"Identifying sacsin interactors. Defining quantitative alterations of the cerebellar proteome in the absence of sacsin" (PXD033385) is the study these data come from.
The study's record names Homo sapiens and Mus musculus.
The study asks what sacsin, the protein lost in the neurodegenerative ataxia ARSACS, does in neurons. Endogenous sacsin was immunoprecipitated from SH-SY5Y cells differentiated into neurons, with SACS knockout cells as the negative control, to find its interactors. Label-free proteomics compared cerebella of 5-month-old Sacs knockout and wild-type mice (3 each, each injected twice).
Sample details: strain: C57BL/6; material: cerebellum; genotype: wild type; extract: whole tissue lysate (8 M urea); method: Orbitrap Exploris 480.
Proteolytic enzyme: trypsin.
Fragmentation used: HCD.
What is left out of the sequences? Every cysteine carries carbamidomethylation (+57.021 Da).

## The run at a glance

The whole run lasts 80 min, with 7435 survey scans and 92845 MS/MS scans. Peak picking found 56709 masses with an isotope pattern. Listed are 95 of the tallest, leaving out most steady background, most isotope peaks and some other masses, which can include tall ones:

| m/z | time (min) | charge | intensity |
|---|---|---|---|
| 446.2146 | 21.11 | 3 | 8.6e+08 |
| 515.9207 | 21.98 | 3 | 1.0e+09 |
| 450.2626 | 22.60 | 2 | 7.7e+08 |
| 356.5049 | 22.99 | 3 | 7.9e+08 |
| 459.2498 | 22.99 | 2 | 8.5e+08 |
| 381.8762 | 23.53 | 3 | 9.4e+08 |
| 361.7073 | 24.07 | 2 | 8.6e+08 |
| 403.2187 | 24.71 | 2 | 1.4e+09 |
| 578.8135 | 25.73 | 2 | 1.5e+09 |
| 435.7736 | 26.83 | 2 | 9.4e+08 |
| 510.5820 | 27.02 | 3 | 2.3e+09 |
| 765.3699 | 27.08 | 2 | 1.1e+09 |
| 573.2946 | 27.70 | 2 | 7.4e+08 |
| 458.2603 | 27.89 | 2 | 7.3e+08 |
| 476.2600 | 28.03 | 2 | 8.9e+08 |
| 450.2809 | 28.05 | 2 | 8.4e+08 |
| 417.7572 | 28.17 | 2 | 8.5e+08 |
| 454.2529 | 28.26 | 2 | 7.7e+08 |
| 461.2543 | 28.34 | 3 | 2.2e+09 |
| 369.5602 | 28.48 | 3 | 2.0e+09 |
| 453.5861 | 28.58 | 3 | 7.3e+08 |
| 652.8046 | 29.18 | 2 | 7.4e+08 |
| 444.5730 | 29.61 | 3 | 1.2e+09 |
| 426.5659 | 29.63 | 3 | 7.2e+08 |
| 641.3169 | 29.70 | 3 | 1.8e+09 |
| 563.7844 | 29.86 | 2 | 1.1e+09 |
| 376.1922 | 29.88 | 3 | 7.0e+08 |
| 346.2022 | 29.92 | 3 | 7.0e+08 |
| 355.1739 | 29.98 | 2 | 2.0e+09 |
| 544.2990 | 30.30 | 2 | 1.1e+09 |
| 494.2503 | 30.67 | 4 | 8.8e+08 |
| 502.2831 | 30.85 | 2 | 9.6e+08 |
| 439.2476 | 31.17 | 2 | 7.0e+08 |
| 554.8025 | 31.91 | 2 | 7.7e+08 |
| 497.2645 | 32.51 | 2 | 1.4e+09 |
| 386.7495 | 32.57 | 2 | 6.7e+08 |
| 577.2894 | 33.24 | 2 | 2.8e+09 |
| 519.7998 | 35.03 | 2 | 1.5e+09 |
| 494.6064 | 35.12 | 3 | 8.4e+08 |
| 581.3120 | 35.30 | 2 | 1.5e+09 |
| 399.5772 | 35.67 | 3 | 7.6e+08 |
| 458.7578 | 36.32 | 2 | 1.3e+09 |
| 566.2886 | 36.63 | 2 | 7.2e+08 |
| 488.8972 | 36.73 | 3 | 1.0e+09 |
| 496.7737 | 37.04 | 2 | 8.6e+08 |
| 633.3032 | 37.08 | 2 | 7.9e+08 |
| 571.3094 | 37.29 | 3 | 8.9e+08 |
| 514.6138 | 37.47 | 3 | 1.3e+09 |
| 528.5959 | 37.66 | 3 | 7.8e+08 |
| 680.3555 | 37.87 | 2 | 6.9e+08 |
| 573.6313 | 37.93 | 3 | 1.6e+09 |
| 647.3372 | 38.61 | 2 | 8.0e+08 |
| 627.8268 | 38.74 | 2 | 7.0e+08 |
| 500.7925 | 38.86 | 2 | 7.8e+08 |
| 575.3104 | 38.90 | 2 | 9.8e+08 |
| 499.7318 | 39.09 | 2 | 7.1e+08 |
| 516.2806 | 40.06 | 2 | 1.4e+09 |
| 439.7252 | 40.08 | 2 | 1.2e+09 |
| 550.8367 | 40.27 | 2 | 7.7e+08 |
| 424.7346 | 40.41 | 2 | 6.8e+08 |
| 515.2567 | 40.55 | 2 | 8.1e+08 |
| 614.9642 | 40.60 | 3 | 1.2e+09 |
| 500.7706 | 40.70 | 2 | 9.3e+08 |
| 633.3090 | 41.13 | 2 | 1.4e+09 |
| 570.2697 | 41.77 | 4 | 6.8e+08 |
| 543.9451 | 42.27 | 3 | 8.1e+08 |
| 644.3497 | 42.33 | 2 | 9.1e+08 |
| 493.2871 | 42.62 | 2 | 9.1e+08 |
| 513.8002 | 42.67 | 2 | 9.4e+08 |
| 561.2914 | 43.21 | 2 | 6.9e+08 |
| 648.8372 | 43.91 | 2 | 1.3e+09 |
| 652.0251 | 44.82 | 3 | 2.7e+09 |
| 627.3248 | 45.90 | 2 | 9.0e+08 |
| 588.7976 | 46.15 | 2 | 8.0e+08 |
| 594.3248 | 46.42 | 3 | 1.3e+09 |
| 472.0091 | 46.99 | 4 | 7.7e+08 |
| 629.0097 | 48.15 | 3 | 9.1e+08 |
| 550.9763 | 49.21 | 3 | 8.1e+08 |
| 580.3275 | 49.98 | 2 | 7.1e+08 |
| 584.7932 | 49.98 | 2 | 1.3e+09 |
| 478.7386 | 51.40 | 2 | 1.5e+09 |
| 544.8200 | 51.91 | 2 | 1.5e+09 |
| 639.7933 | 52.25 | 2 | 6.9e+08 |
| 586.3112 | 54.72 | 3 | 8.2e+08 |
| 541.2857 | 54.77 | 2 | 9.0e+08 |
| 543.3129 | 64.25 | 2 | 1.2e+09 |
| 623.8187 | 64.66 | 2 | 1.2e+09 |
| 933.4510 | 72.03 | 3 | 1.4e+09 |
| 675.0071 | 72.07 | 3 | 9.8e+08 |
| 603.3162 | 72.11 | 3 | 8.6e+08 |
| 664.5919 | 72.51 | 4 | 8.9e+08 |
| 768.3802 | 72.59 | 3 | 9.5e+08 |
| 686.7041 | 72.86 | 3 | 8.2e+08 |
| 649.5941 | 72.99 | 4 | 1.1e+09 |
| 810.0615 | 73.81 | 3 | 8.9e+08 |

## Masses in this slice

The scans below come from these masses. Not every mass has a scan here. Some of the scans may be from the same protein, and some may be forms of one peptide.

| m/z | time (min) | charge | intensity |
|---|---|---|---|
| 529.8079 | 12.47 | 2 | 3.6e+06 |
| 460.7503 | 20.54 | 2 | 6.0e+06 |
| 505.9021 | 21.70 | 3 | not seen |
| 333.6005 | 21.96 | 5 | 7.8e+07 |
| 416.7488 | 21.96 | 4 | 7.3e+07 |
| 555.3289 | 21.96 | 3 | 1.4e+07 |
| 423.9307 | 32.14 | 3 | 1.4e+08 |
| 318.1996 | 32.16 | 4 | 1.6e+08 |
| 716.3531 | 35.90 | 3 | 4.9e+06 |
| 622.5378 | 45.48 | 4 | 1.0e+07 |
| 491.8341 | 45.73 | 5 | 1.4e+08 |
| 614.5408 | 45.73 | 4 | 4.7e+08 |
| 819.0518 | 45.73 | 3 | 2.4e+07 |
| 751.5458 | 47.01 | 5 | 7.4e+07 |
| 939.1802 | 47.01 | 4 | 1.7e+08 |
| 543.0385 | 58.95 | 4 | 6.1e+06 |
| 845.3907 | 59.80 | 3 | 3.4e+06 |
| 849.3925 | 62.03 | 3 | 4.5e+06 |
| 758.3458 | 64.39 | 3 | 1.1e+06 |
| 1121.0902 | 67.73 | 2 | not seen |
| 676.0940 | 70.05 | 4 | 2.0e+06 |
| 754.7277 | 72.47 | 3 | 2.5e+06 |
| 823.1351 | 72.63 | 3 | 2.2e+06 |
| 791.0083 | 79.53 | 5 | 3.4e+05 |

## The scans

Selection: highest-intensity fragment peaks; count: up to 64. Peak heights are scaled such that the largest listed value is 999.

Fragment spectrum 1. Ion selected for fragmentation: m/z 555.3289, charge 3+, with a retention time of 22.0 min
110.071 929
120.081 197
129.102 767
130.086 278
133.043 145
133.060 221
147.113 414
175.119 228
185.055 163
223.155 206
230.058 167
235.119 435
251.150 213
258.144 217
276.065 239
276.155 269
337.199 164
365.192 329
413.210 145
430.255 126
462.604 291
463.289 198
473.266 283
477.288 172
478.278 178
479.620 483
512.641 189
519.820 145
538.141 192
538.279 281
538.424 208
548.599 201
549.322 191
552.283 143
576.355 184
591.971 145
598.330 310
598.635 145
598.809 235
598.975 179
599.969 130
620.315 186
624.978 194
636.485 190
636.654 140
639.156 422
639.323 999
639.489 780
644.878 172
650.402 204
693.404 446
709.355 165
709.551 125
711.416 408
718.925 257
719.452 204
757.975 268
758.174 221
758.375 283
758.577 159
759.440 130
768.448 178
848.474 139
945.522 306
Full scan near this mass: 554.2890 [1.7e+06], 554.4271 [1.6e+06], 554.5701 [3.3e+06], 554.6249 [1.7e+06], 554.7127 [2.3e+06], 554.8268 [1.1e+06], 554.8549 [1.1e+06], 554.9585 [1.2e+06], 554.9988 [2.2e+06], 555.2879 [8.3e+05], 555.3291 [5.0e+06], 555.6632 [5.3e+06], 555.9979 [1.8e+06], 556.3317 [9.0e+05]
Match: AGVHIKLPHLGKHEK - 0.99
Source protein: Creatine kinase B-type (Ckb, Q04447)
Explained peaks:
| m/z | ion |
|---|---|
| 110.071 | immonium H |
| 129.102 | y1-H2O |
| 130.086 | y1-NH3 |
| 147.113 | y1 |
| 258.144 | y2-H2O |
| 276.155 | y2 |
| 337.199 | a4 |
| 365.192 | b4 |
| 413.210 | y3 |
| 473.266 | y8++ |
| 477.288 | b9++ |
| 478.278 | b5 |
| 479.620 | y12+++ |
| 512.641 | y13+++ |
| 549.322 | prec-H2O+++ |
| 598.330 | y5 |
| 650.402 | y11++ |
| 693.404 | y6-H2O |
| 711.416 | y6 |
| 718.925 | y12++ |
| 719.452 | b7 |
| 759.440 | b14++ |
| 848.474 | y7 |
| 945.522 | y8 |

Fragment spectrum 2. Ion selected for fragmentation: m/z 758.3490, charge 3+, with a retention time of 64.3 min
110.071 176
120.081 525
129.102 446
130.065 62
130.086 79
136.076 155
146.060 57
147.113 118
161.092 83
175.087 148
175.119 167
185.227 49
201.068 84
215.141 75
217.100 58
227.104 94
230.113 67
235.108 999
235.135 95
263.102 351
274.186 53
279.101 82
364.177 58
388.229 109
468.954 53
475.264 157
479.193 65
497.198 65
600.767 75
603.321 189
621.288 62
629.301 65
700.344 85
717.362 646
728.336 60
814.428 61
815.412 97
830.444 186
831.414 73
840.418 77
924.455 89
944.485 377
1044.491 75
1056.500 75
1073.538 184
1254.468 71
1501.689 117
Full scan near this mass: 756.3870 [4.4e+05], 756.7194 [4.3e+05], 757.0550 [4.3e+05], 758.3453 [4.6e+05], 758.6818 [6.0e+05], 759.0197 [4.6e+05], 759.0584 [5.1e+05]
Match: DFFSM[Oxidation]KPEW[Oxidation]ENLNQSNVR - 0.55; DFFSM[Oxidation]KP[Oxidation]EWENLNQSNVR - 0.15
The fragments leave the site open.
Source protein: Solute carrier family 12 member 5 (Slc12a5, Q91V14), if the peptide is right
Explained peaks, assuming the first:
| m/z | ion |
|---|---|
| 120.081 | immonium F |
| 175.119 | y1 |
| 227.104 | PE internal |
| 235.108 | a2 |
| 263.102 | b2 |
| 274.186 | y2 |
| 388.229 | y3 |
| 475.264 | y4 |
| 479.193 | b4-H2O |
| 497.198 | b4 |
| 600.767 | b9++ |
| 603.321 | y5 |
| 629.301 | y10-H2O++ |
| 700.344 | y6-NH3 |
| 717.362 | y6 |
| 815.412 | y13++ |
| 830.444 | y7 |
| 944.485 | y8 |
| 1056.500 | y9-NH3 |
| 1073.538 | y9 |
| 1501.689 | y12 |

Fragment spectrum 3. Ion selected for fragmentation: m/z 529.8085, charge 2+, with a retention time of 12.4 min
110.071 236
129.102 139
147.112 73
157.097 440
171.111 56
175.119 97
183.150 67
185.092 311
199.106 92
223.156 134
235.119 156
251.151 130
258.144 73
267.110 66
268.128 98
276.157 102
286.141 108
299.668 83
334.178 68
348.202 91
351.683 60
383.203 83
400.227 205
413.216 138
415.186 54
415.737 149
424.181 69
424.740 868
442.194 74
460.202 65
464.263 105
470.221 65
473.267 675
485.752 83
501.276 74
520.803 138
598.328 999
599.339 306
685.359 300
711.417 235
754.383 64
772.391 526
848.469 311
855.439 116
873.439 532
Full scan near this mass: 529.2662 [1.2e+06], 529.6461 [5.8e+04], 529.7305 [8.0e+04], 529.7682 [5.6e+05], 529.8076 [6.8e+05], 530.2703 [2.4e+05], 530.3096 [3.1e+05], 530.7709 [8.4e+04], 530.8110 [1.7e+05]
Relative to scan 1, this peptide measures about 605.36 Da lighter. Shared peaks include that scan's y1, y2, y3, y5, y6, y7 and y8++.
Match: LPHLGKHEK - 0.99
Source protein: Creatine kinase B-type (Ckb, Q04447)
Explained peaks:
| m/z | ion |
|---|---|
| 110.071 | immonium H |
| 129.102 | y1-H2O |
| 147.112 | y1 |
| 171.111 | LG internal |
| 183.150 | a2 |
| 223.156 | HL-CO internal |
| 235.119 | PH internal |
| 251.151 | HL internal |
| 258.144 | y2-H2O |
| 267.110 | HE internal |
| 276.157 | y2 |
| 299.668 | y5++ |
| 348.202 | b3 |
| 413.216 | y3 |
| 415.737 | y7-H2O++ |
| 424.740 | y7++ |
| 464.263 | y8-H2O++ |
| 473.267 | y8++ |
| 520.803 | prec-H2O++ |
| 598.328 | y5 |
| 711.417 | y6 |
| 848.469 | y7 |

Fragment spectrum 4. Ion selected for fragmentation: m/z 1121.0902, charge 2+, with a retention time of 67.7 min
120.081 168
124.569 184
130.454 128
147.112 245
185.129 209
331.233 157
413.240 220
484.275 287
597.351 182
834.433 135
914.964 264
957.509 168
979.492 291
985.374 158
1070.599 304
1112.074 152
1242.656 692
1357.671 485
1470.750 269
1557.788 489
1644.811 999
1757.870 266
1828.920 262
Match: LAVEALSSLDGDLSGRYYALK - 0.99
Source protein: Creatine kinase B-type (Ckb, Q04447)
Explained peaks:
| m/z | ion |
|---|---|
| 147.112 | y1 |
| 185.129 | b2 |
| 331.233 | y3 |
| 413.240 | b4 |
| 484.275 | b5 |
| 597.351 | b6 |
| 914.964 | y17++ |
| 957.509 | y8 |
| 979.492 | y18++ |
| 1070.599 | y9 |
| 1112.074 | prec-H2O++ |
| 1242.656 | y11 |
| 1357.671 | y12 |
| 1470.750 | y13 |
| 1557.788 | y14 |
| 1644.811 | y15 |
| 1828.920 | y17 |

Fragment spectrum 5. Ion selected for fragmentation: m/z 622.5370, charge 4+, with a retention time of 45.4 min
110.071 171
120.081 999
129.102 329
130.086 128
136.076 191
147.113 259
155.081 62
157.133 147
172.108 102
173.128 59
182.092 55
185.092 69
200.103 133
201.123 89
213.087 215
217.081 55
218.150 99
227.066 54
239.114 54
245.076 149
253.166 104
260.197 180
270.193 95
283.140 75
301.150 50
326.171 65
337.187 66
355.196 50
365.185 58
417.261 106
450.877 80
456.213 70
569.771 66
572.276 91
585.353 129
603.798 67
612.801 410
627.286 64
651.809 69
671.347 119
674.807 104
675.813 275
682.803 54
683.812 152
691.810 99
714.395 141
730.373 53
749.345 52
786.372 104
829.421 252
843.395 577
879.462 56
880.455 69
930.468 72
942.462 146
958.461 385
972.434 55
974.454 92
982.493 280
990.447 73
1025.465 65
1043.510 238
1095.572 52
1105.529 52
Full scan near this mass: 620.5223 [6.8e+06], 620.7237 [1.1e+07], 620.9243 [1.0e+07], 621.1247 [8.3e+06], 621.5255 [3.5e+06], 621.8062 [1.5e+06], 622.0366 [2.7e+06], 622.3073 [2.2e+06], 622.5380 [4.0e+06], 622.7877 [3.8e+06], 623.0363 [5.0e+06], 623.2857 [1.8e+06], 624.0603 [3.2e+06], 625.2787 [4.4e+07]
Match: LRFPAEDEFPDLSSH[Oxidation]NNHM[Oxidation]AK - 0.25; LRFPAEDEFPDLSSHNNH[Oxidation]M[Oxidation]AK - 0.25; LRFPAEDEFP[Oxidation]DLSSHNNHM[Oxidation]AK - 0.20
The fragments leave the site open.
Source protein: Creatine kinase B-type (Ckb, Q04447), if the peptide is right
Explained peaks, assuming the first:
| m/z | ion |
|---|---|
| 110.071 | immonium H |
| 120.081 | immonium F |
| 129.102 | y1-H2O |
| 130.086 | y1-NH3 |
| 147.113 | y1 |
| 201.123 | y2-NH3 |
| 218.150 | y2 |
| 253.166 | b2-NH3 |
| 270.193 | b2 |
| 326.171 | PDL internal |
| 365.185 | y3 |
| 417.261 | b3 |
| 585.353 | b5 |
| 682.803 | y12-H2O++ |
| 691.810 | y12++ |
| 714.395 | b6 |
| 829.421 | b7 |
| 930.468 | a8 |
| 958.461 | b8 |
| 1105.529 | b9 |

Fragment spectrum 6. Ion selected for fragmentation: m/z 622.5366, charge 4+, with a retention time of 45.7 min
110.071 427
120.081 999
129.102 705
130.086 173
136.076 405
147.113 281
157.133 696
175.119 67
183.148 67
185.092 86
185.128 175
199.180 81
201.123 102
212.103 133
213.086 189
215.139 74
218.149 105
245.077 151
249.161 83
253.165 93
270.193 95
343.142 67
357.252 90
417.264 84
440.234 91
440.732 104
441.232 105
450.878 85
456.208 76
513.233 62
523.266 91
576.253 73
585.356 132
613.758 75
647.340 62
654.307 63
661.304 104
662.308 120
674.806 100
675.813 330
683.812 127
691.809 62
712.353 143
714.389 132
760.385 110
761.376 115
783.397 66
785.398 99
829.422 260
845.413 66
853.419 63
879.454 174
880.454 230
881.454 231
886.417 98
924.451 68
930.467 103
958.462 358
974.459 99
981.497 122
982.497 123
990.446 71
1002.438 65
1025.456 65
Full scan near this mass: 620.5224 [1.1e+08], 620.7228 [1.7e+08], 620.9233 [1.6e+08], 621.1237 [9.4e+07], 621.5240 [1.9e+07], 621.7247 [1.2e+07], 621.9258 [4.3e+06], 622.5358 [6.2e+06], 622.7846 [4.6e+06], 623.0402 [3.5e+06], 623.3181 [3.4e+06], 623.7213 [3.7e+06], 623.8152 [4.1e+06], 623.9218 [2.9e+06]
Match: none found

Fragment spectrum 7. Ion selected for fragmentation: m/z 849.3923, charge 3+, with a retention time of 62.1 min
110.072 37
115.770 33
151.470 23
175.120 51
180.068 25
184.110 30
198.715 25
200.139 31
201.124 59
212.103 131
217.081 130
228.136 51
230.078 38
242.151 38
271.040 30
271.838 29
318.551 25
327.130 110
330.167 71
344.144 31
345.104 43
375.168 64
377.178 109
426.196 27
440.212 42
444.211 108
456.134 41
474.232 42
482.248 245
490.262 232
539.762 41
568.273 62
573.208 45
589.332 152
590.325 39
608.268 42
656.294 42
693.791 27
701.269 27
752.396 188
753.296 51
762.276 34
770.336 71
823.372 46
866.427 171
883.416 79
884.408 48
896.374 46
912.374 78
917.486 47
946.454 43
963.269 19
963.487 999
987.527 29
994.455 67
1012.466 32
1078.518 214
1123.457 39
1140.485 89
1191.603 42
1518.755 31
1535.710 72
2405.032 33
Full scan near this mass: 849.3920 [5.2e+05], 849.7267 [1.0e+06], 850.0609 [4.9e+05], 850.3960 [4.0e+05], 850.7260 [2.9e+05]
Match: TDLNPDNLQGGDDLDPNYVLS[Formyl]SR - 0.45; TDLNPDNLQGGDDLDPNYVLSS[Formyl]R - 0.45
The fragments leave the site open.
Source protein: Creatine kinase B-type (Ckb, Q04447)
Explained peaks, assuming the first:
| m/z | ion |
|---|---|
| 175.120 | y1 |
| 184.110 | NP-CO internal |
| 200.139 | LN-CO internal |
| 212.103 | NP internal |
| 217.081 | b2 |
| 228.136 | LN internal |
| 230.078 | DN internal |
| 242.151 | LQ internal |
| 327.130 | NPD internal |
| 330.167 | b3 |
| 344.144 | DDL internal |
| 345.104 | GGDD internal |
| 375.168 | PNY internal |
| 377.178 | y3 |
| 426.196 | b4-H2O |
| 440.212 | DLNP internal |
| 444.211 | b4 |
| 474.232 | PNYV internal |
| 482.248 | y8++ |
| 490.262 | y4 |
| 539.762 | y9++ |
| 568.273 | PDNLQ internal |
| 589.332 | y5 |
| 656.294 | b6 |
| 752.396 | y6 |
| 753.296 | b7-NH3 |
| 770.336 | b7 |
| 823.372 | y15-H2O++ |
| 866.427 | y7 |
| 883.416 | b8 |
| 946.454 | y8-NH3 |
| 963.487 | y8 |
| 994.455 | b9-NH3 |
| 1078.518 | y9 |
| 1191.603 | y10 |
| 1535.710 | y14 |

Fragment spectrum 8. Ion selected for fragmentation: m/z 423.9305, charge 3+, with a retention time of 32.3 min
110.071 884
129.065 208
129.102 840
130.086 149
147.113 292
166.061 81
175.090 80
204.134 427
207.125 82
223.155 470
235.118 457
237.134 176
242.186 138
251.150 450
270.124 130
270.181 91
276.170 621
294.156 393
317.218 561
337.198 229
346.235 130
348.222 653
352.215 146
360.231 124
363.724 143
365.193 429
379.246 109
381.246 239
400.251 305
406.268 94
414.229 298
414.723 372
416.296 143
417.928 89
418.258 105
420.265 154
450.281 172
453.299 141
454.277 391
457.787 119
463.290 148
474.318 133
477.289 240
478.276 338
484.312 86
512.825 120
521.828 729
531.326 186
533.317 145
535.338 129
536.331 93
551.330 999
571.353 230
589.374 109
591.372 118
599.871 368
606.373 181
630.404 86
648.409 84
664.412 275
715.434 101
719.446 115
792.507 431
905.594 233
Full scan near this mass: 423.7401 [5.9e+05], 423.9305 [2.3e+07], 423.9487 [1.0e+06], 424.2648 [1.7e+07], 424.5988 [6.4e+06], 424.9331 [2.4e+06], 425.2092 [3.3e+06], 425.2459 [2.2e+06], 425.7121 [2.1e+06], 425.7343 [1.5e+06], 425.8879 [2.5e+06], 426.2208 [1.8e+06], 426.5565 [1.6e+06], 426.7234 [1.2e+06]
Relative to scan 1, this peptide measures about 394.20 Da lighter. Recurring here: that scan's b4, b5, b9++ and y1. Moved by the same mass, divided by the ion's charge: that scan's y5 to 204.134 (y2 here), y6 to 317.218 (y3 here), y7 to 454.277 (y4 here), y8 to 551.330 (y5 here), y8++ to 276.170 (y5++ here).
Match: AGVHIKLPHLGK - 0.99
Source protein: Creatine kinase B-type (Ckb, Q04447)
Explained peaks:
| m/z | ion |
|---|---|
| 110.071 | immonium H |
| 129.065 | b2 |
| 129.102 | y1-H2O |
| 130.086 | y1-NH3 |
| 147.113 | y1 |
| 204.134 | y2 |
| 207.125 | PH-CO internal |
| 223.155 | HI-CO internal |
| 235.118 | PH internal |
| 237.134 | VH internal |
| 242.186 | IK internal |
| 251.150 | HI internal |
| 276.170 | y5++ |
| 294.156 | GVH internal |
| 317.218 | y3 |
| 337.198 | a4 |
| 348.222 | y9+++ |
| 360.231 | b7++ |
| 365.193 | b4 |
| 379.246 | HIK internal |
| 381.246 | y10+++ |
| 400.251 | y11+++ |
| 417.928 | prec-H2O+++ |
| 418.258 | prec-NH3+++ |
| 450.281 | a5 |
| 453.299 | y8++ |
| 454.277 | y4 |
| 477.289 | b9++ |
| 478.276 | b5 |
| 521.828 | y9++ |
| 551.330 | y5 |
| 599.871 | y11++ |
| 606.373 | b6 |
| 664.412 | y6 |
| 792.507 | y7 |
| 905.594 | y8 |

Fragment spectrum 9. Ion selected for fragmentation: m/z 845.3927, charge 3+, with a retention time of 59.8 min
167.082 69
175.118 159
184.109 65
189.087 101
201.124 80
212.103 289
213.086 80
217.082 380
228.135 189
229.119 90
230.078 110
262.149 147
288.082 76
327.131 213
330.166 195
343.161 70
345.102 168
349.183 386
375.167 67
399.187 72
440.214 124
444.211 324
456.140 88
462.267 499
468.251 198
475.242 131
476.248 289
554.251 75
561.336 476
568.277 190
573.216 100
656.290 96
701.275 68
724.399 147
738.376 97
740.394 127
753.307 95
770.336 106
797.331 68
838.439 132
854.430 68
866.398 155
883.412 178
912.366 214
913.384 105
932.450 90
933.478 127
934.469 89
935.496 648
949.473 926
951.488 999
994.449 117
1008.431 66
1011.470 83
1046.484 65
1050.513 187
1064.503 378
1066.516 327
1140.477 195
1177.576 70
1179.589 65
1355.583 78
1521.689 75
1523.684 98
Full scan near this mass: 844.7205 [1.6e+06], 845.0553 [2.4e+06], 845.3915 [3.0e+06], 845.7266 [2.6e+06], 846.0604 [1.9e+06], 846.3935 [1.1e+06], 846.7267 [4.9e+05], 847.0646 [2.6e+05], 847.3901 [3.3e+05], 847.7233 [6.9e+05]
Match: TDLNPDNLQGGDDLDP[Oxidation]NYVLSSR - 0.75
Source protein: Creatine kinase B-type (Ckb, Q04447), if the peptide is right
Explained peaks:
| m/z | ion |
|---|---|
| 175.118 | y1 |
| 184.109 | NP-CO internal |
| 189.087 | a2 |
| 201.124 | LS internal |
| 212.103 | NP internal |
| 213.086 | PD internal |
| 217.082 | b2 |
| 228.135 | LN internal |
| 229.119 | DL internal |
| 230.078 | DN internal |
| 262.149 | y2 |
| 288.082 | GDD internal |
| 327.131 | NPD internal |
| 330.166 | b3 |
| 343.161 | DLN internal |
| 345.102 | GGDD internal |
| 349.183 | y3 |
| 440.214 | DLNP internal |
| 444.211 | b4 |
| 462.267 | y4 |
| 476.248 | y8++ |
| 561.336 | y5 |
| 568.277 | PDNLQ internal |
| 656.290 | b6 |
| 724.399 | y6 |
| 753.307 | b7-NH3 |
| 770.336 | b7 |
| 838.439 | y7 |
| 866.398 | b8-NH3 |
| 883.412 | b8 |
| 933.478 | y8-H2O |
| 934.469 | y8-NH3 |
| 951.488 | y8 |
| 994.449 | b9-NH3 |
| 1011.470 | b9 |
| 1066.516 | y9 |
| 1179.589 | y10 |
| 1355.583 | b13 |
| 1523.684 | y14 |

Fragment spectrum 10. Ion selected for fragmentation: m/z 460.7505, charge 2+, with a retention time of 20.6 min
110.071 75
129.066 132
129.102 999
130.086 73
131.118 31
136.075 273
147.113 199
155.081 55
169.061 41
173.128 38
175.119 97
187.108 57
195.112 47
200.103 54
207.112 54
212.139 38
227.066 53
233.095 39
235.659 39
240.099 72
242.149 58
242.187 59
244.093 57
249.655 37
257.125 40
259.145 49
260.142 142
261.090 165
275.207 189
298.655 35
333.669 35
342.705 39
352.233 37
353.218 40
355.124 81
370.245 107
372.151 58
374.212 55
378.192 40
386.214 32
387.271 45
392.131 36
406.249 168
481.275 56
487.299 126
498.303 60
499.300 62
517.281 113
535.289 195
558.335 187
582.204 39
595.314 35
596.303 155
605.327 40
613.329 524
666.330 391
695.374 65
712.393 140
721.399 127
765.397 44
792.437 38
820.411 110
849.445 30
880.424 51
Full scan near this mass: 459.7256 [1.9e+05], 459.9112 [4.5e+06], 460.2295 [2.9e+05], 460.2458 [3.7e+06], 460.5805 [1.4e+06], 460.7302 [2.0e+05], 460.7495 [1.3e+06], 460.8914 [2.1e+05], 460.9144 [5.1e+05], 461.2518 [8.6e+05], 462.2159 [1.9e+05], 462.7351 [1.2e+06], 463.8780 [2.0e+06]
Match: AGAYAIQAR - 0.99
Source protein: Uncharacterized protein (1810009N02Rik, Q9D927)
Explained peaks:
| m/z | ion |
|---|---|
| 129.066 | b2 |
| 136.075 | immonium Y |
| 175.119 | y1 |
| 200.103 | b3 |
| 374.212 | y3 |
| 487.299 | y4 |
| 558.335 | y5 |
| 721.399 | y6 |
| 792.437 | y7 |
Another precursor seems to contribute: KLQQDVMEMKK [z=3] - y1 147.113, b2 242.187, y2 275.207, b3 370.245, y3 406.249, b4 498.303, y4 535.289, b5 613.329, y5 666.330, y6 765.397, y7 880.424

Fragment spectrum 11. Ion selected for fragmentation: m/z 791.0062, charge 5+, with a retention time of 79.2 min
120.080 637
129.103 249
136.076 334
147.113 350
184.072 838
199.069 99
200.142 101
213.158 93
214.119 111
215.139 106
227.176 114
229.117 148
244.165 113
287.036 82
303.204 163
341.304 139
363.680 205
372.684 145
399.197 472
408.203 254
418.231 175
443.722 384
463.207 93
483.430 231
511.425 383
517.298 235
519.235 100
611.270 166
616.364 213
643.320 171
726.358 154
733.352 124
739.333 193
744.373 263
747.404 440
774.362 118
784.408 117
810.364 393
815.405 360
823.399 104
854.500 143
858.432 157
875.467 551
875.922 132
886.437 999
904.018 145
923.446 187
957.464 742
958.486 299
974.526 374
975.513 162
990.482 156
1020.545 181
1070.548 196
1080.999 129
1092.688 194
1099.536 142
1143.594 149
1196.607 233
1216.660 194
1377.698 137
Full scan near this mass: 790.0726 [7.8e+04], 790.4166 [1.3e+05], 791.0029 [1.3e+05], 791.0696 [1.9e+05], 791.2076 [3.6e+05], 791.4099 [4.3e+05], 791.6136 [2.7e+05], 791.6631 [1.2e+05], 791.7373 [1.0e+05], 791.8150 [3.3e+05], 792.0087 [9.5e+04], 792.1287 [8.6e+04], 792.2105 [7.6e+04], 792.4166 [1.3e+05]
Match: RGTGGVDTAAVGGVFDVSNADRLGFSEVELVQMVVDGVK - 0.90
Source protein: Creatine kinase B-type (Ckb, Q04447)
Explained peaks:
| m/z | ion |
|---|---|
| 120.080 | immonium F |
| 129.103 | y1-H2O |
| 147.113 | y1 |
| 213.158 | LV internal |
| 214.119 | GGV internal |
| 229.117 | EV internal |
| 303.204 | y3 |
| 363.680 | b8-H2O++ |
| 372.684 | b8++ |
| 399.197 | b9-H2O++ |
| 408.203 | b9++ |
| 418.231 | y4 |
| 443.722 | b10++ |
| 517.298 | y5 |
| 616.364 | y6 |
| 643.320 | b7 |
| 726.358 | b8-H2O |
| 744.373 | b8 |
| 747.404 | y7 |
| 815.405 | b9 |
| 858.432 | y8-NH3 |
| 875.467 | y8 |
| 886.437 | b10 |
| 974.526 | y9 |
| 1099.536 | b13 |
| 1196.607 | y22++ |
| 1216.660 | y11 |

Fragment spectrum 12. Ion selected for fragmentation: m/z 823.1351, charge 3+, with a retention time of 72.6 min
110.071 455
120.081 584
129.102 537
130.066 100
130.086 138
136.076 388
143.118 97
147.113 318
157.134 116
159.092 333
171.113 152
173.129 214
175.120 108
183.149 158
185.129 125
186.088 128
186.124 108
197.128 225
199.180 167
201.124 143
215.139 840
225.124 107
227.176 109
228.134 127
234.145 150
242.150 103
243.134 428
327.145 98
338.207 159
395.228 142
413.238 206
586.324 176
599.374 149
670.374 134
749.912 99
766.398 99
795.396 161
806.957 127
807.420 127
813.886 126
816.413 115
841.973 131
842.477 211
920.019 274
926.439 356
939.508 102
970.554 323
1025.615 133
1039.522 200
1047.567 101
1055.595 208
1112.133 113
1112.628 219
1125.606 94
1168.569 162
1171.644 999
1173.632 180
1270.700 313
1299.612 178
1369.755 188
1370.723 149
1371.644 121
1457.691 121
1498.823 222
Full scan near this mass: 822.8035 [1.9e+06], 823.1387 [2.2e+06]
Match: EILGLTGVALEVVPPRFPETLSK selected as M+2 - 0.90
Source protein: Uncharacterized protein (1810009N02Rik, Q9D927)
Explained peaks:
| m/z | ion |
|---|---|
| 120.081 | immonium F |
| 129.102 | y1-H2O |
| 130.086 | y1-NH3 |
| 143.118 | LG-CO internal |
| 147.113 | y1 |
| 157.134 | AL-CO internal |
| 171.113 | LG internal |
| 173.129 | LS-CO internal |
| 185.129 | AL internal |
| 197.128 | VP internal |
| 199.180 | IL-CO internal |
| 201.124 | LS internal |
| 215.139 | a2 |
| 225.124 | b2-H2O |
| 227.176 | IL internal |
| 228.134 | GVA internal |
| 234.145 | y2 |
| 243.134 | b2 |
| 338.207 | b3-H2O |
| 395.228 | b4-H2O |
| 413.238 | b4 |
| 586.324 | y10++ |
| 749.912 | y13++ |
| 841.973 | y15++ |
| 842.477 | y15++ M+1 |
| 920.019 | y17++ |
| 970.554 | y18++ |
| 1055.595 | y20++ |
| 1112.133 | y21++ |
| 1112.628 | y21++ M+1 |
| 1171.644 | y10 |
| 1270.700 | y11 |
| 1498.823 | y13 |

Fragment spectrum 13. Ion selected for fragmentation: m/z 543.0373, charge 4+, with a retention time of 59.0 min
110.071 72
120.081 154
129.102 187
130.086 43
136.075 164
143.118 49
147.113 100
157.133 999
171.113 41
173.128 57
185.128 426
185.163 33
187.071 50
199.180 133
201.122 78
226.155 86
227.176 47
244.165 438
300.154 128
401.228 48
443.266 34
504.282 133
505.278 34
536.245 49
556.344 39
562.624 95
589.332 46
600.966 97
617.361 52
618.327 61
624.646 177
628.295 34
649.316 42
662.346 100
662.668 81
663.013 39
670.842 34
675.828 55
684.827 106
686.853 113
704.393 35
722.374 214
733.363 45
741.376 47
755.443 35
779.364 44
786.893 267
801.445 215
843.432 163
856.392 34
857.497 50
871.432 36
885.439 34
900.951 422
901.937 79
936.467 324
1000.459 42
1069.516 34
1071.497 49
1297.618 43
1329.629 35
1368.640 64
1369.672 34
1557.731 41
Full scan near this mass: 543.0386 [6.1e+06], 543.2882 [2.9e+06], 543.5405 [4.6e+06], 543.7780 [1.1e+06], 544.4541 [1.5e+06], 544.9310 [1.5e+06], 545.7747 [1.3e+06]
Match: ALLADIEAHYRDPSLPYPK - 0.99
Source protein: WASH complex subunit 5 (Washc5, Q8C2E7)
Explained peaks:
| m/z | ion |
|---|---|
| 110.071 | immonium H |
| 129.102 | y1-H2O |
| 130.086 | y1-NH3 |
| 136.075 | immonium Y |
| 147.113 | y1 |
| 157.133 | a2 |
| 173.128 | SL-CO internal |
| 185.128 | b2 |
| 187.071 | AD internal |
| 199.180 | LL-CO internal |
| 201.122 | SL internal |
| 226.155 | y2-H2O |
| 227.176 | LL internal |
| 244.165 | y2 |
| 300.154 | LAD internal |
| 401.228 | y7++ |
| 504.282 | y4 |
| 562.624 | y14+++ |
| 600.966 | y15+++ |
| 617.361 | y5 |
| 618.327 | y10++ |
| 624.646 | y16+++ |
| 662.346 | y17+++ |
| 686.853 | y11++ |
| 704.393 | y6 |
| 722.374 | y12++ |
| 733.363 | b13++ |
| 786.893 | y13++ |
| 801.445 | y7 |
| 843.432 | y14++ |
| 900.951 | y15++ |
| 936.467 | y16++ |

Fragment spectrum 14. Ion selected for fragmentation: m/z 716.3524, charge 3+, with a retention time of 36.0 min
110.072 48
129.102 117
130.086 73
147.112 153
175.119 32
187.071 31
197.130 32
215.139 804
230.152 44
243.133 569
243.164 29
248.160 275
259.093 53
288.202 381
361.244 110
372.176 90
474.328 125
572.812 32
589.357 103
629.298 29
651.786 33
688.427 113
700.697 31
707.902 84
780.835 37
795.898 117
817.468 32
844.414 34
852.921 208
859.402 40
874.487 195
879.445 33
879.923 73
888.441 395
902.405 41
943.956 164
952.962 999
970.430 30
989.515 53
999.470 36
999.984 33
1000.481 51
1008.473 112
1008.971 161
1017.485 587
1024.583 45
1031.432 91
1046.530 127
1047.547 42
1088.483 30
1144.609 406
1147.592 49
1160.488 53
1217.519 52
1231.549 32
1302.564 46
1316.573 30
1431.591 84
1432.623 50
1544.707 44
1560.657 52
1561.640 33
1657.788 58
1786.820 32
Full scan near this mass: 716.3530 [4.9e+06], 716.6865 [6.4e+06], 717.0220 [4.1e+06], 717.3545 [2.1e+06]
Match: IEEANGRETTGDGEVDLLTK - 0.99
Source protein: ATP-binding cassette sub-family F member 2 (Abcf2, Q99LE6)
Explained peaks:
| m/z | ion |
|---|---|
| 129.102 | y1-H2O |
| 130.086 | y1-NH3 |
| 147.112 | y1 |
| 187.071 | GE internal |
| 215.139 | a2 |
| 230.152 | y2-H2O |
| 243.133 | b2 |
| 248.160 | y2 |
| 259.093 | EE internal |
| 361.244 | y3 |
| 372.176 | b3 |
| 474.328 | y4 |
| 589.357 | y5 |
| 688.427 | y6 |
| 795.898 | y15++ |
| 817.468 | y7 |
| 844.414 | y16-NH3++ |
| 852.921 | y16++ |
| 874.487 | y8 |
| 879.923 | y17-NH3++ |
| 888.441 | y17++ |
| 943.956 | y18-H2O++ |
| 952.962 | y18++ |
| 989.515 | y9 |
| 1008.473 | y19-H2O++ |
| 1008.971 | y19-NH3++ |
| 1017.485 | y19++ |
| 1046.530 | y10 |
| 1147.592 | y11 |
| 1786.820 | b17 |

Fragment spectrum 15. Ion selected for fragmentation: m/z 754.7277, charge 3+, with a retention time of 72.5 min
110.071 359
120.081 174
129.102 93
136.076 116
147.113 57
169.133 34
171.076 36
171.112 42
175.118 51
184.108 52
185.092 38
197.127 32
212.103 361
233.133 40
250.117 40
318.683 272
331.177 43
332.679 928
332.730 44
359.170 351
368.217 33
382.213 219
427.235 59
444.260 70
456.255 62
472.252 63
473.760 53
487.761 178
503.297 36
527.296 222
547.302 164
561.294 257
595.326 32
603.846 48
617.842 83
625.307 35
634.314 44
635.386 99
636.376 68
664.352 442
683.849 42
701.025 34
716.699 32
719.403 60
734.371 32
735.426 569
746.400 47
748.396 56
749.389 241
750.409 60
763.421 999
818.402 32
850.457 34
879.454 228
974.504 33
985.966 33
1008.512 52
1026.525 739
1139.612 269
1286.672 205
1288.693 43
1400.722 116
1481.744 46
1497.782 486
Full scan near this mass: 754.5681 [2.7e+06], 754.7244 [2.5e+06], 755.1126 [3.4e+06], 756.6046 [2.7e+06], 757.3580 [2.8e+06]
Match: RVAEAHVPNFIFDEFRTVL selected as M+2 - 0.90
Source protein: WASH complex subunit 5 (Washc5, Q8C2E7)
Explained peaks:
| m/z | ion |
|---|---|
| 110.071 | immonium H |
| 120.081 | b2-NH3++ |
| 169.133 | VP-CO internal |
| 171.112 | VA internal |
| 184.108 | PN-CO internal |
| 197.127 | VP internal |
| 212.103 | PN internal |
| 332.679 | b6++ |
| 359.170 | PNF internal |
| 382.213 | b7++ |
| 456.255 | b4 |
| 472.252 | PNFI internal |
| 487.761 | b9++ |
| 527.296 | b5 |
| 561.294 | b10++ |
| 617.842 | b11++ |
| 635.386 | y5 |
| 664.352 | b6 |
| 735.426 | a7 |
| 746.400 | b7-NH3 |
| 748.396 | prec-NH3+++ |
| 749.389 | y12++ |
| 763.421 | b7 |
| 879.454 | y7 |
| 974.504 | b9 |
| 1008.512 | y8-H2O |
| 1026.525 | y8 |
| 1139.612 | y9 |
| 1286.672 | y10 |
| 1400.722 | y11 |
| 1497.782 | y12 |

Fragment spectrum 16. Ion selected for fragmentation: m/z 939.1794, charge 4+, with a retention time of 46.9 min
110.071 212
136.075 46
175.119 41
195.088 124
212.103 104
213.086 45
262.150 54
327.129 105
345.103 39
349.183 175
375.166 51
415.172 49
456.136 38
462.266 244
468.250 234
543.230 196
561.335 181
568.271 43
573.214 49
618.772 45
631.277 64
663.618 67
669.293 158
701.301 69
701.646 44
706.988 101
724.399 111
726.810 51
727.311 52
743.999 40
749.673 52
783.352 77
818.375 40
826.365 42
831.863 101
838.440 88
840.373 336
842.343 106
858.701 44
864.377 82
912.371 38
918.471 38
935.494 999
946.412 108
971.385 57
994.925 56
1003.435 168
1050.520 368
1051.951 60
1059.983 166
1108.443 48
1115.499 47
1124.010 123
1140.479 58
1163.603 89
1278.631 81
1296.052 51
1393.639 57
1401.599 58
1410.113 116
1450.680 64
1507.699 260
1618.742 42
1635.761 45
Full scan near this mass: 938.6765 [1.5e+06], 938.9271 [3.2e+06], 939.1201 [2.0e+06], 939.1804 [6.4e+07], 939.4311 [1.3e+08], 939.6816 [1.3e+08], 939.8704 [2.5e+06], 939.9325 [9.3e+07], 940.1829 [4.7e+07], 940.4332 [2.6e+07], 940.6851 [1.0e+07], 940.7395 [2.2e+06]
Match: HGGYQPSDEHKTDLNPDNLQGGDDLDPNYVLSSR - 0.99
Source protein: Creatine kinase B-type (Ckb, Q04447)
Explained peaks:
| m/z | ion |
|---|---|
| 110.071 | immonium H |
| 136.075 | immonium Y |
| 175.119 | y1 |
| 195.088 | b2 |
| 212.103 | NP internal |
| 213.086 | PD internal |
| 262.150 | y2 |
| 327.129 | NPD internal |
| 345.103 | GGDD internal |
| 349.183 | y3 |
| 375.166 | PNY internal |
| 415.172 | b4 |
| 462.266 | y4 |
| 468.250 | y8++ |
| 543.230 | b5 |
| 561.335 | y5 |
| 568.271 | PDNLQ internal |
| 618.772 | b11++ |
| 631.277 | b17+++ |
| 669.293 | b12++ |
| 706.988 | b19+++ |
| 724.399 | y6 |
| 726.810 | b13++ |
| 727.311 | b7 |
| 749.673 | b20+++ |
| 783.352 | b14++ |
| 818.375 | y15++ |
| 831.863 | b15-NH3++ |
| 838.440 | y7 |
| 840.373 | b15++ |
| 842.343 | b8 |
| 864.377 | b24+++ |
| 918.471 | y8-NH3 |
| 935.494 | y8 |
| 946.412 | b17++ |
| 971.385 | b9 |
| 994.925 | b18-NH3++ |
| 1003.435 | b18++ |
| 1050.520 | y9 |
| 1059.983 | b19++ |
| 1108.443 | b10 |
| 1115.499 | b20-NH3++ |
| 1124.010 | b20++ |
| 1163.603 | y10 |
| 1278.631 | y11 |
| 1296.052 | b24++ |
| 1401.599 | b26-NH3++ |
| 1410.113 | b26++ |
| 1450.680 | y13 |
| 1507.699 | y14 |
| 1618.742 | y15-NH3 |
| 1635.761 | y15 |

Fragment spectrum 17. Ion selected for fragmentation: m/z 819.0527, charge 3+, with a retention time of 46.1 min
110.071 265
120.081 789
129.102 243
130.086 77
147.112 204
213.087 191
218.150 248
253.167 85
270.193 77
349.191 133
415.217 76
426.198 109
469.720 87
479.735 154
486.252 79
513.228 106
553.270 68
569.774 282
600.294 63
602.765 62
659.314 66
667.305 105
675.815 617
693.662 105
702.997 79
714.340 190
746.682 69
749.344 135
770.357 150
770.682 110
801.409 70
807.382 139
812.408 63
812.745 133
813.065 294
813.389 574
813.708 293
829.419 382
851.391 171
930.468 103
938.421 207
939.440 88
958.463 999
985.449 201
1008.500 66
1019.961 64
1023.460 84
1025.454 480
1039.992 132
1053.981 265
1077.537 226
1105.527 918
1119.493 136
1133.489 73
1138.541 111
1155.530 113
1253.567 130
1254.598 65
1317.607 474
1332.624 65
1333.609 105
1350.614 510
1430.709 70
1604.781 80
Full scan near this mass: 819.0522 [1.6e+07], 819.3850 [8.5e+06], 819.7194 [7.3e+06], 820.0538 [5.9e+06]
Match: LRFPAEDEFPDLSSHNNHMAK - 0.99
Source protein: Creatine kinase B-type (Ckb, Q04447)
Explained peaks:
| m/z | ion |
|---|---|
| 110.071 | immonium H |
| 120.081 | immonium F |
| 129.102 | y1-H2O |
| 130.086 | y1-NH3 |
| 147.112 | y1 |
| 213.087 | PD internal |
| 218.150 | y2 |
| 253.167 | b2-NH3 |
| 270.193 | b2 |
| 349.191 | y3 |
| 415.217 | b7++ |
| 426.198 | y7++ |
| 469.720 | y8++ |
| 479.735 | b8++ |
| 486.252 | y4 |
| 513.228 | y9++ |
| 553.270 | b9++ |
| 569.774 | y10++ |
| 600.294 | y5 |
| 659.314 | b11++ |
| 667.305 | y12-NH3++ |
| 675.815 | y12++ |
| 714.340 | y6 |
| 749.344 | y13++ |
| 812.408 | b7-NH3 |
| 813.065 | prec-H2O+++ |
| 813.389 | prec-NH3+++ |
| 829.419 | b7 |
| 851.391 | y7 |
| 930.468 | a8 |
| 938.421 | y8 |
| 958.463 | b8 |
| 985.449 | b17++ |
| 1019.961 | y18++ |
| 1025.454 | y9 |
| 1053.981 | b18++ |
| 1077.537 | a9 |
| 1105.527 | b9 |
| 1119.493 | b19++ |
| 1138.541 | y10 |
| 1253.567 | y11 |
| 1317.607 | b11 |
| 1332.624 | y12-H2O |
| 1333.609 | y12-NH3 |
| 1350.614 | y12 |
| 1430.709 | b12 |
| 1604.781 | b14 |

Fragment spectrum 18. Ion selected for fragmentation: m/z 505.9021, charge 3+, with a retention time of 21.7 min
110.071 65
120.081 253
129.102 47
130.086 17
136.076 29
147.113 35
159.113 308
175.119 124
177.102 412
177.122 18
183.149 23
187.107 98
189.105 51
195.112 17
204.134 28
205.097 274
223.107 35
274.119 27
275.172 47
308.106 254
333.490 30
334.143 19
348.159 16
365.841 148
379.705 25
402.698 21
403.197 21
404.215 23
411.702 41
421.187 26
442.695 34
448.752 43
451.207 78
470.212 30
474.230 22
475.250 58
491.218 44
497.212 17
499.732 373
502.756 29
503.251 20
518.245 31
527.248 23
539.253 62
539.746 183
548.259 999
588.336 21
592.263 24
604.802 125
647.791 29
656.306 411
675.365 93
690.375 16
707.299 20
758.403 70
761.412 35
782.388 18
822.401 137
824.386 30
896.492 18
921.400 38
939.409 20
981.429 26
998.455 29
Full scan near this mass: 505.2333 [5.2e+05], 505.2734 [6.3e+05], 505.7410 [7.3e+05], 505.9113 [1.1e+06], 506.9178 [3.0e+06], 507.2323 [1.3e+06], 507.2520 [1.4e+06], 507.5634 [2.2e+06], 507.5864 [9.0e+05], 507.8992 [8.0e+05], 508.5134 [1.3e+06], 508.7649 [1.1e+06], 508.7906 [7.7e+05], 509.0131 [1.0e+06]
Match: FCLPPHCSRGER - 0.85
Source protein: Creatine kinase B-type (Ckb, Q04447)
Explained peaks:
| m/z | ion |
|---|---|
| 110.071 | immonium H |
| 120.081 | immonium F |
| 175.119 | y1 |
| 195.112 | PP internal |
| 308.106 | b2 |
| 365.841 | y9+++ |
| 421.187 | b3 |
| 442.695 | y7-NH3++ |
| 451.207 | y7++ |
| 491.218 | y8-NH3++ |
| 499.732 | y8++ |
| 518.245 | b4 |
| 539.253 | y9-H2O++ |
| 539.746 | y9-NH3++ |
| 548.259 | y9++ |
| 604.802 | y10++ |
| 981.429 | y8-NH3 |
| 998.455 | y8 |

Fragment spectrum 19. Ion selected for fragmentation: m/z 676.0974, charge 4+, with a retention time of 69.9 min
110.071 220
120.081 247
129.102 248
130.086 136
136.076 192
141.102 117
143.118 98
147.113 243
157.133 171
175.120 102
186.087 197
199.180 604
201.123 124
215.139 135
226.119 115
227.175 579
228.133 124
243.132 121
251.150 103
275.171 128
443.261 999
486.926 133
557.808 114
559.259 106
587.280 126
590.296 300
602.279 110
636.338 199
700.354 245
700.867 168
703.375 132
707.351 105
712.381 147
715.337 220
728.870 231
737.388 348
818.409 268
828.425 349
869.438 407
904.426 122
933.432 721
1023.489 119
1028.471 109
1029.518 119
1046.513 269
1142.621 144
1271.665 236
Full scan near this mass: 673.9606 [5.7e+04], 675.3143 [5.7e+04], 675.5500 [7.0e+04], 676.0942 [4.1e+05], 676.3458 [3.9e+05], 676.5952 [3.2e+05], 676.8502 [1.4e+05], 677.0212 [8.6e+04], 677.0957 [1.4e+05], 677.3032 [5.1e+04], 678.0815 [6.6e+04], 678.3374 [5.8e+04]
Match: LLIEM[Oxidation]EQRLEQGQAIDDLM[Oxidation]PAQK - 0.90
Source protein: Creatine kinase B-type (Ckb, Q04447)
Explained peaks:
| m/z | ion |
|---|---|
| 129.102 | y1-H2O |
| 130.086 | y1-NH3 |
| 147.113 | y1 |
| 186.087 | QG internal |
| 199.180 | a2 |
| 215.139 | IE-CO internal |
| 227.175 | b2 |
| 243.132 | IE internal |
| 275.171 | y2 |
| 443.261 | y4 |
| 590.296 | y5 |
| 636.338 | b10++ |
| 703.375 | y6 |
| 728.870 | b12++ |
| 818.409 | y7 |
| 828.425 | b14++ |
| 869.438 | y8-CH4SO |
| 933.432 | y8 |
| 1046.513 | y9 |
| 1142.621 | b9 |
| 1271.665 | b10 |

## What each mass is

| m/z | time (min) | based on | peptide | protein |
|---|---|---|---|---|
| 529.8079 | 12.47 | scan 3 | LPHLGKHEK | Ckb |
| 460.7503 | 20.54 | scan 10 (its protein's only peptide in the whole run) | AGAYAIQAR | Uncharacterized protein (Q9D927) (rests on one peptide) |
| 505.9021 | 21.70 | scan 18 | FCLPPHCSRGER | Ckb |
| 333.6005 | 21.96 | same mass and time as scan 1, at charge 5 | AGVHIKLPHLGKHEK | Ckb |
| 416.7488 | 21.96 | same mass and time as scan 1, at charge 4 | AGVHIKLPHLGKHEK | Ckb |
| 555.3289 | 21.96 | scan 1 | AGVHIKLPHLGKHEK | Ckb |
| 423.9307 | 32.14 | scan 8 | AGVHIKLPHLGK | Ckb |
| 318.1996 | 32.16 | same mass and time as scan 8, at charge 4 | AGVHIKLPHLGK | Ckb |
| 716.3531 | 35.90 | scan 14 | IEEANGRETTGDGEVDLLTK | Abcf2 |
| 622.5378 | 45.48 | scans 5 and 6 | LRFPAEDEFPDLSSH[Oxidation]NNHM[Oxidation]AK (only a guess) | Ckb, if the peptide is right |
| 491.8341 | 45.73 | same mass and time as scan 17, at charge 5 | LRFPAEDEFPDLSSHNNHMAK | Ckb |
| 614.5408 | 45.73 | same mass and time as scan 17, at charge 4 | LRFPAEDEFPDLSSHNNHMAK | Ckb |
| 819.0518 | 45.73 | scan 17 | LRFPAEDEFPDLSSHNNHMAK | Ckb |
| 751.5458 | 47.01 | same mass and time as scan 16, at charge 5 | HGGYQPSDEHKTDLNPDNLQGGDDLDPNYVLSSR | Ckb |
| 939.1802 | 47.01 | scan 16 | HGGYQPSDEHKTDLNPDNLQGGDDLDPNYVLSSR | Ckb |
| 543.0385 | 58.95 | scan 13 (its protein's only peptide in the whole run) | ALLADIEAHYRDPSLPYPK | Washc5 (rests on one peptide) |
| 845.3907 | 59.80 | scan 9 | TDLNPDNLQGGDDLDP[Oxidation]NYVLSSR (uncertain) | Ckb, if the peptide is right |
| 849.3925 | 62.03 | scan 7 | TDLNPDNLQGGDDLDPNYVLS[Formyl]SR (site uncertain) | Ckb |
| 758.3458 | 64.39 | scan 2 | DFFSM[Oxidation]KPEW[Oxidation]ENLNQSNVR (uncertain) | Slc12a5, if the peptide is right |
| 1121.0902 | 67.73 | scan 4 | LAVEALSSLDGDLSGRYYALK | Ckb |
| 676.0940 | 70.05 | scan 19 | LLIEM[Oxidation]EQRLEQGQAIDDLM[Oxidation]PAQK | Ckb |
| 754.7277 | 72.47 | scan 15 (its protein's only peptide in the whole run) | RVAEAHVPNFIFDEFRTVL selected as M+2 | Washc5 (rests on one peptide) |
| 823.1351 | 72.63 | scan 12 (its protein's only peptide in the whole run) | EILGLTGVALEVVPPRFPETLSK selected as M+2 | Uncharacterized protein (Q9D927) (rests on one peptide) |
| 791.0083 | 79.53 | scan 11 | RGTGGVDTAAVGGVFDVSNADRLGFSEVELVQMVVDGVK | Ckb |

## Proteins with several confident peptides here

- Scans 1, 3, 4, 7, 8, 11, 16, 17, 18 and 19: 10 peptides of Creatine kinase B-type (Ckb, Q04447). These scans cover residues 12-32, 97-130, 140-151, 157-177, 293-307 and 320-381 of its 381 residues. Scans 5 and 9 may belong here too.
- Scans 10 and 12: 2 peptides of Uncharacterized protein (1810009N02Rik, Q9D927). These scans cover residues 26-48 and 172-180 of its 233 residues.
- Scans 13 and 15: 2 peptides of WASH complex subunit 5 (Washc5, Q8C2E7). These scans cover residues 986-1004 and 1141-1159 of its 1159 residues.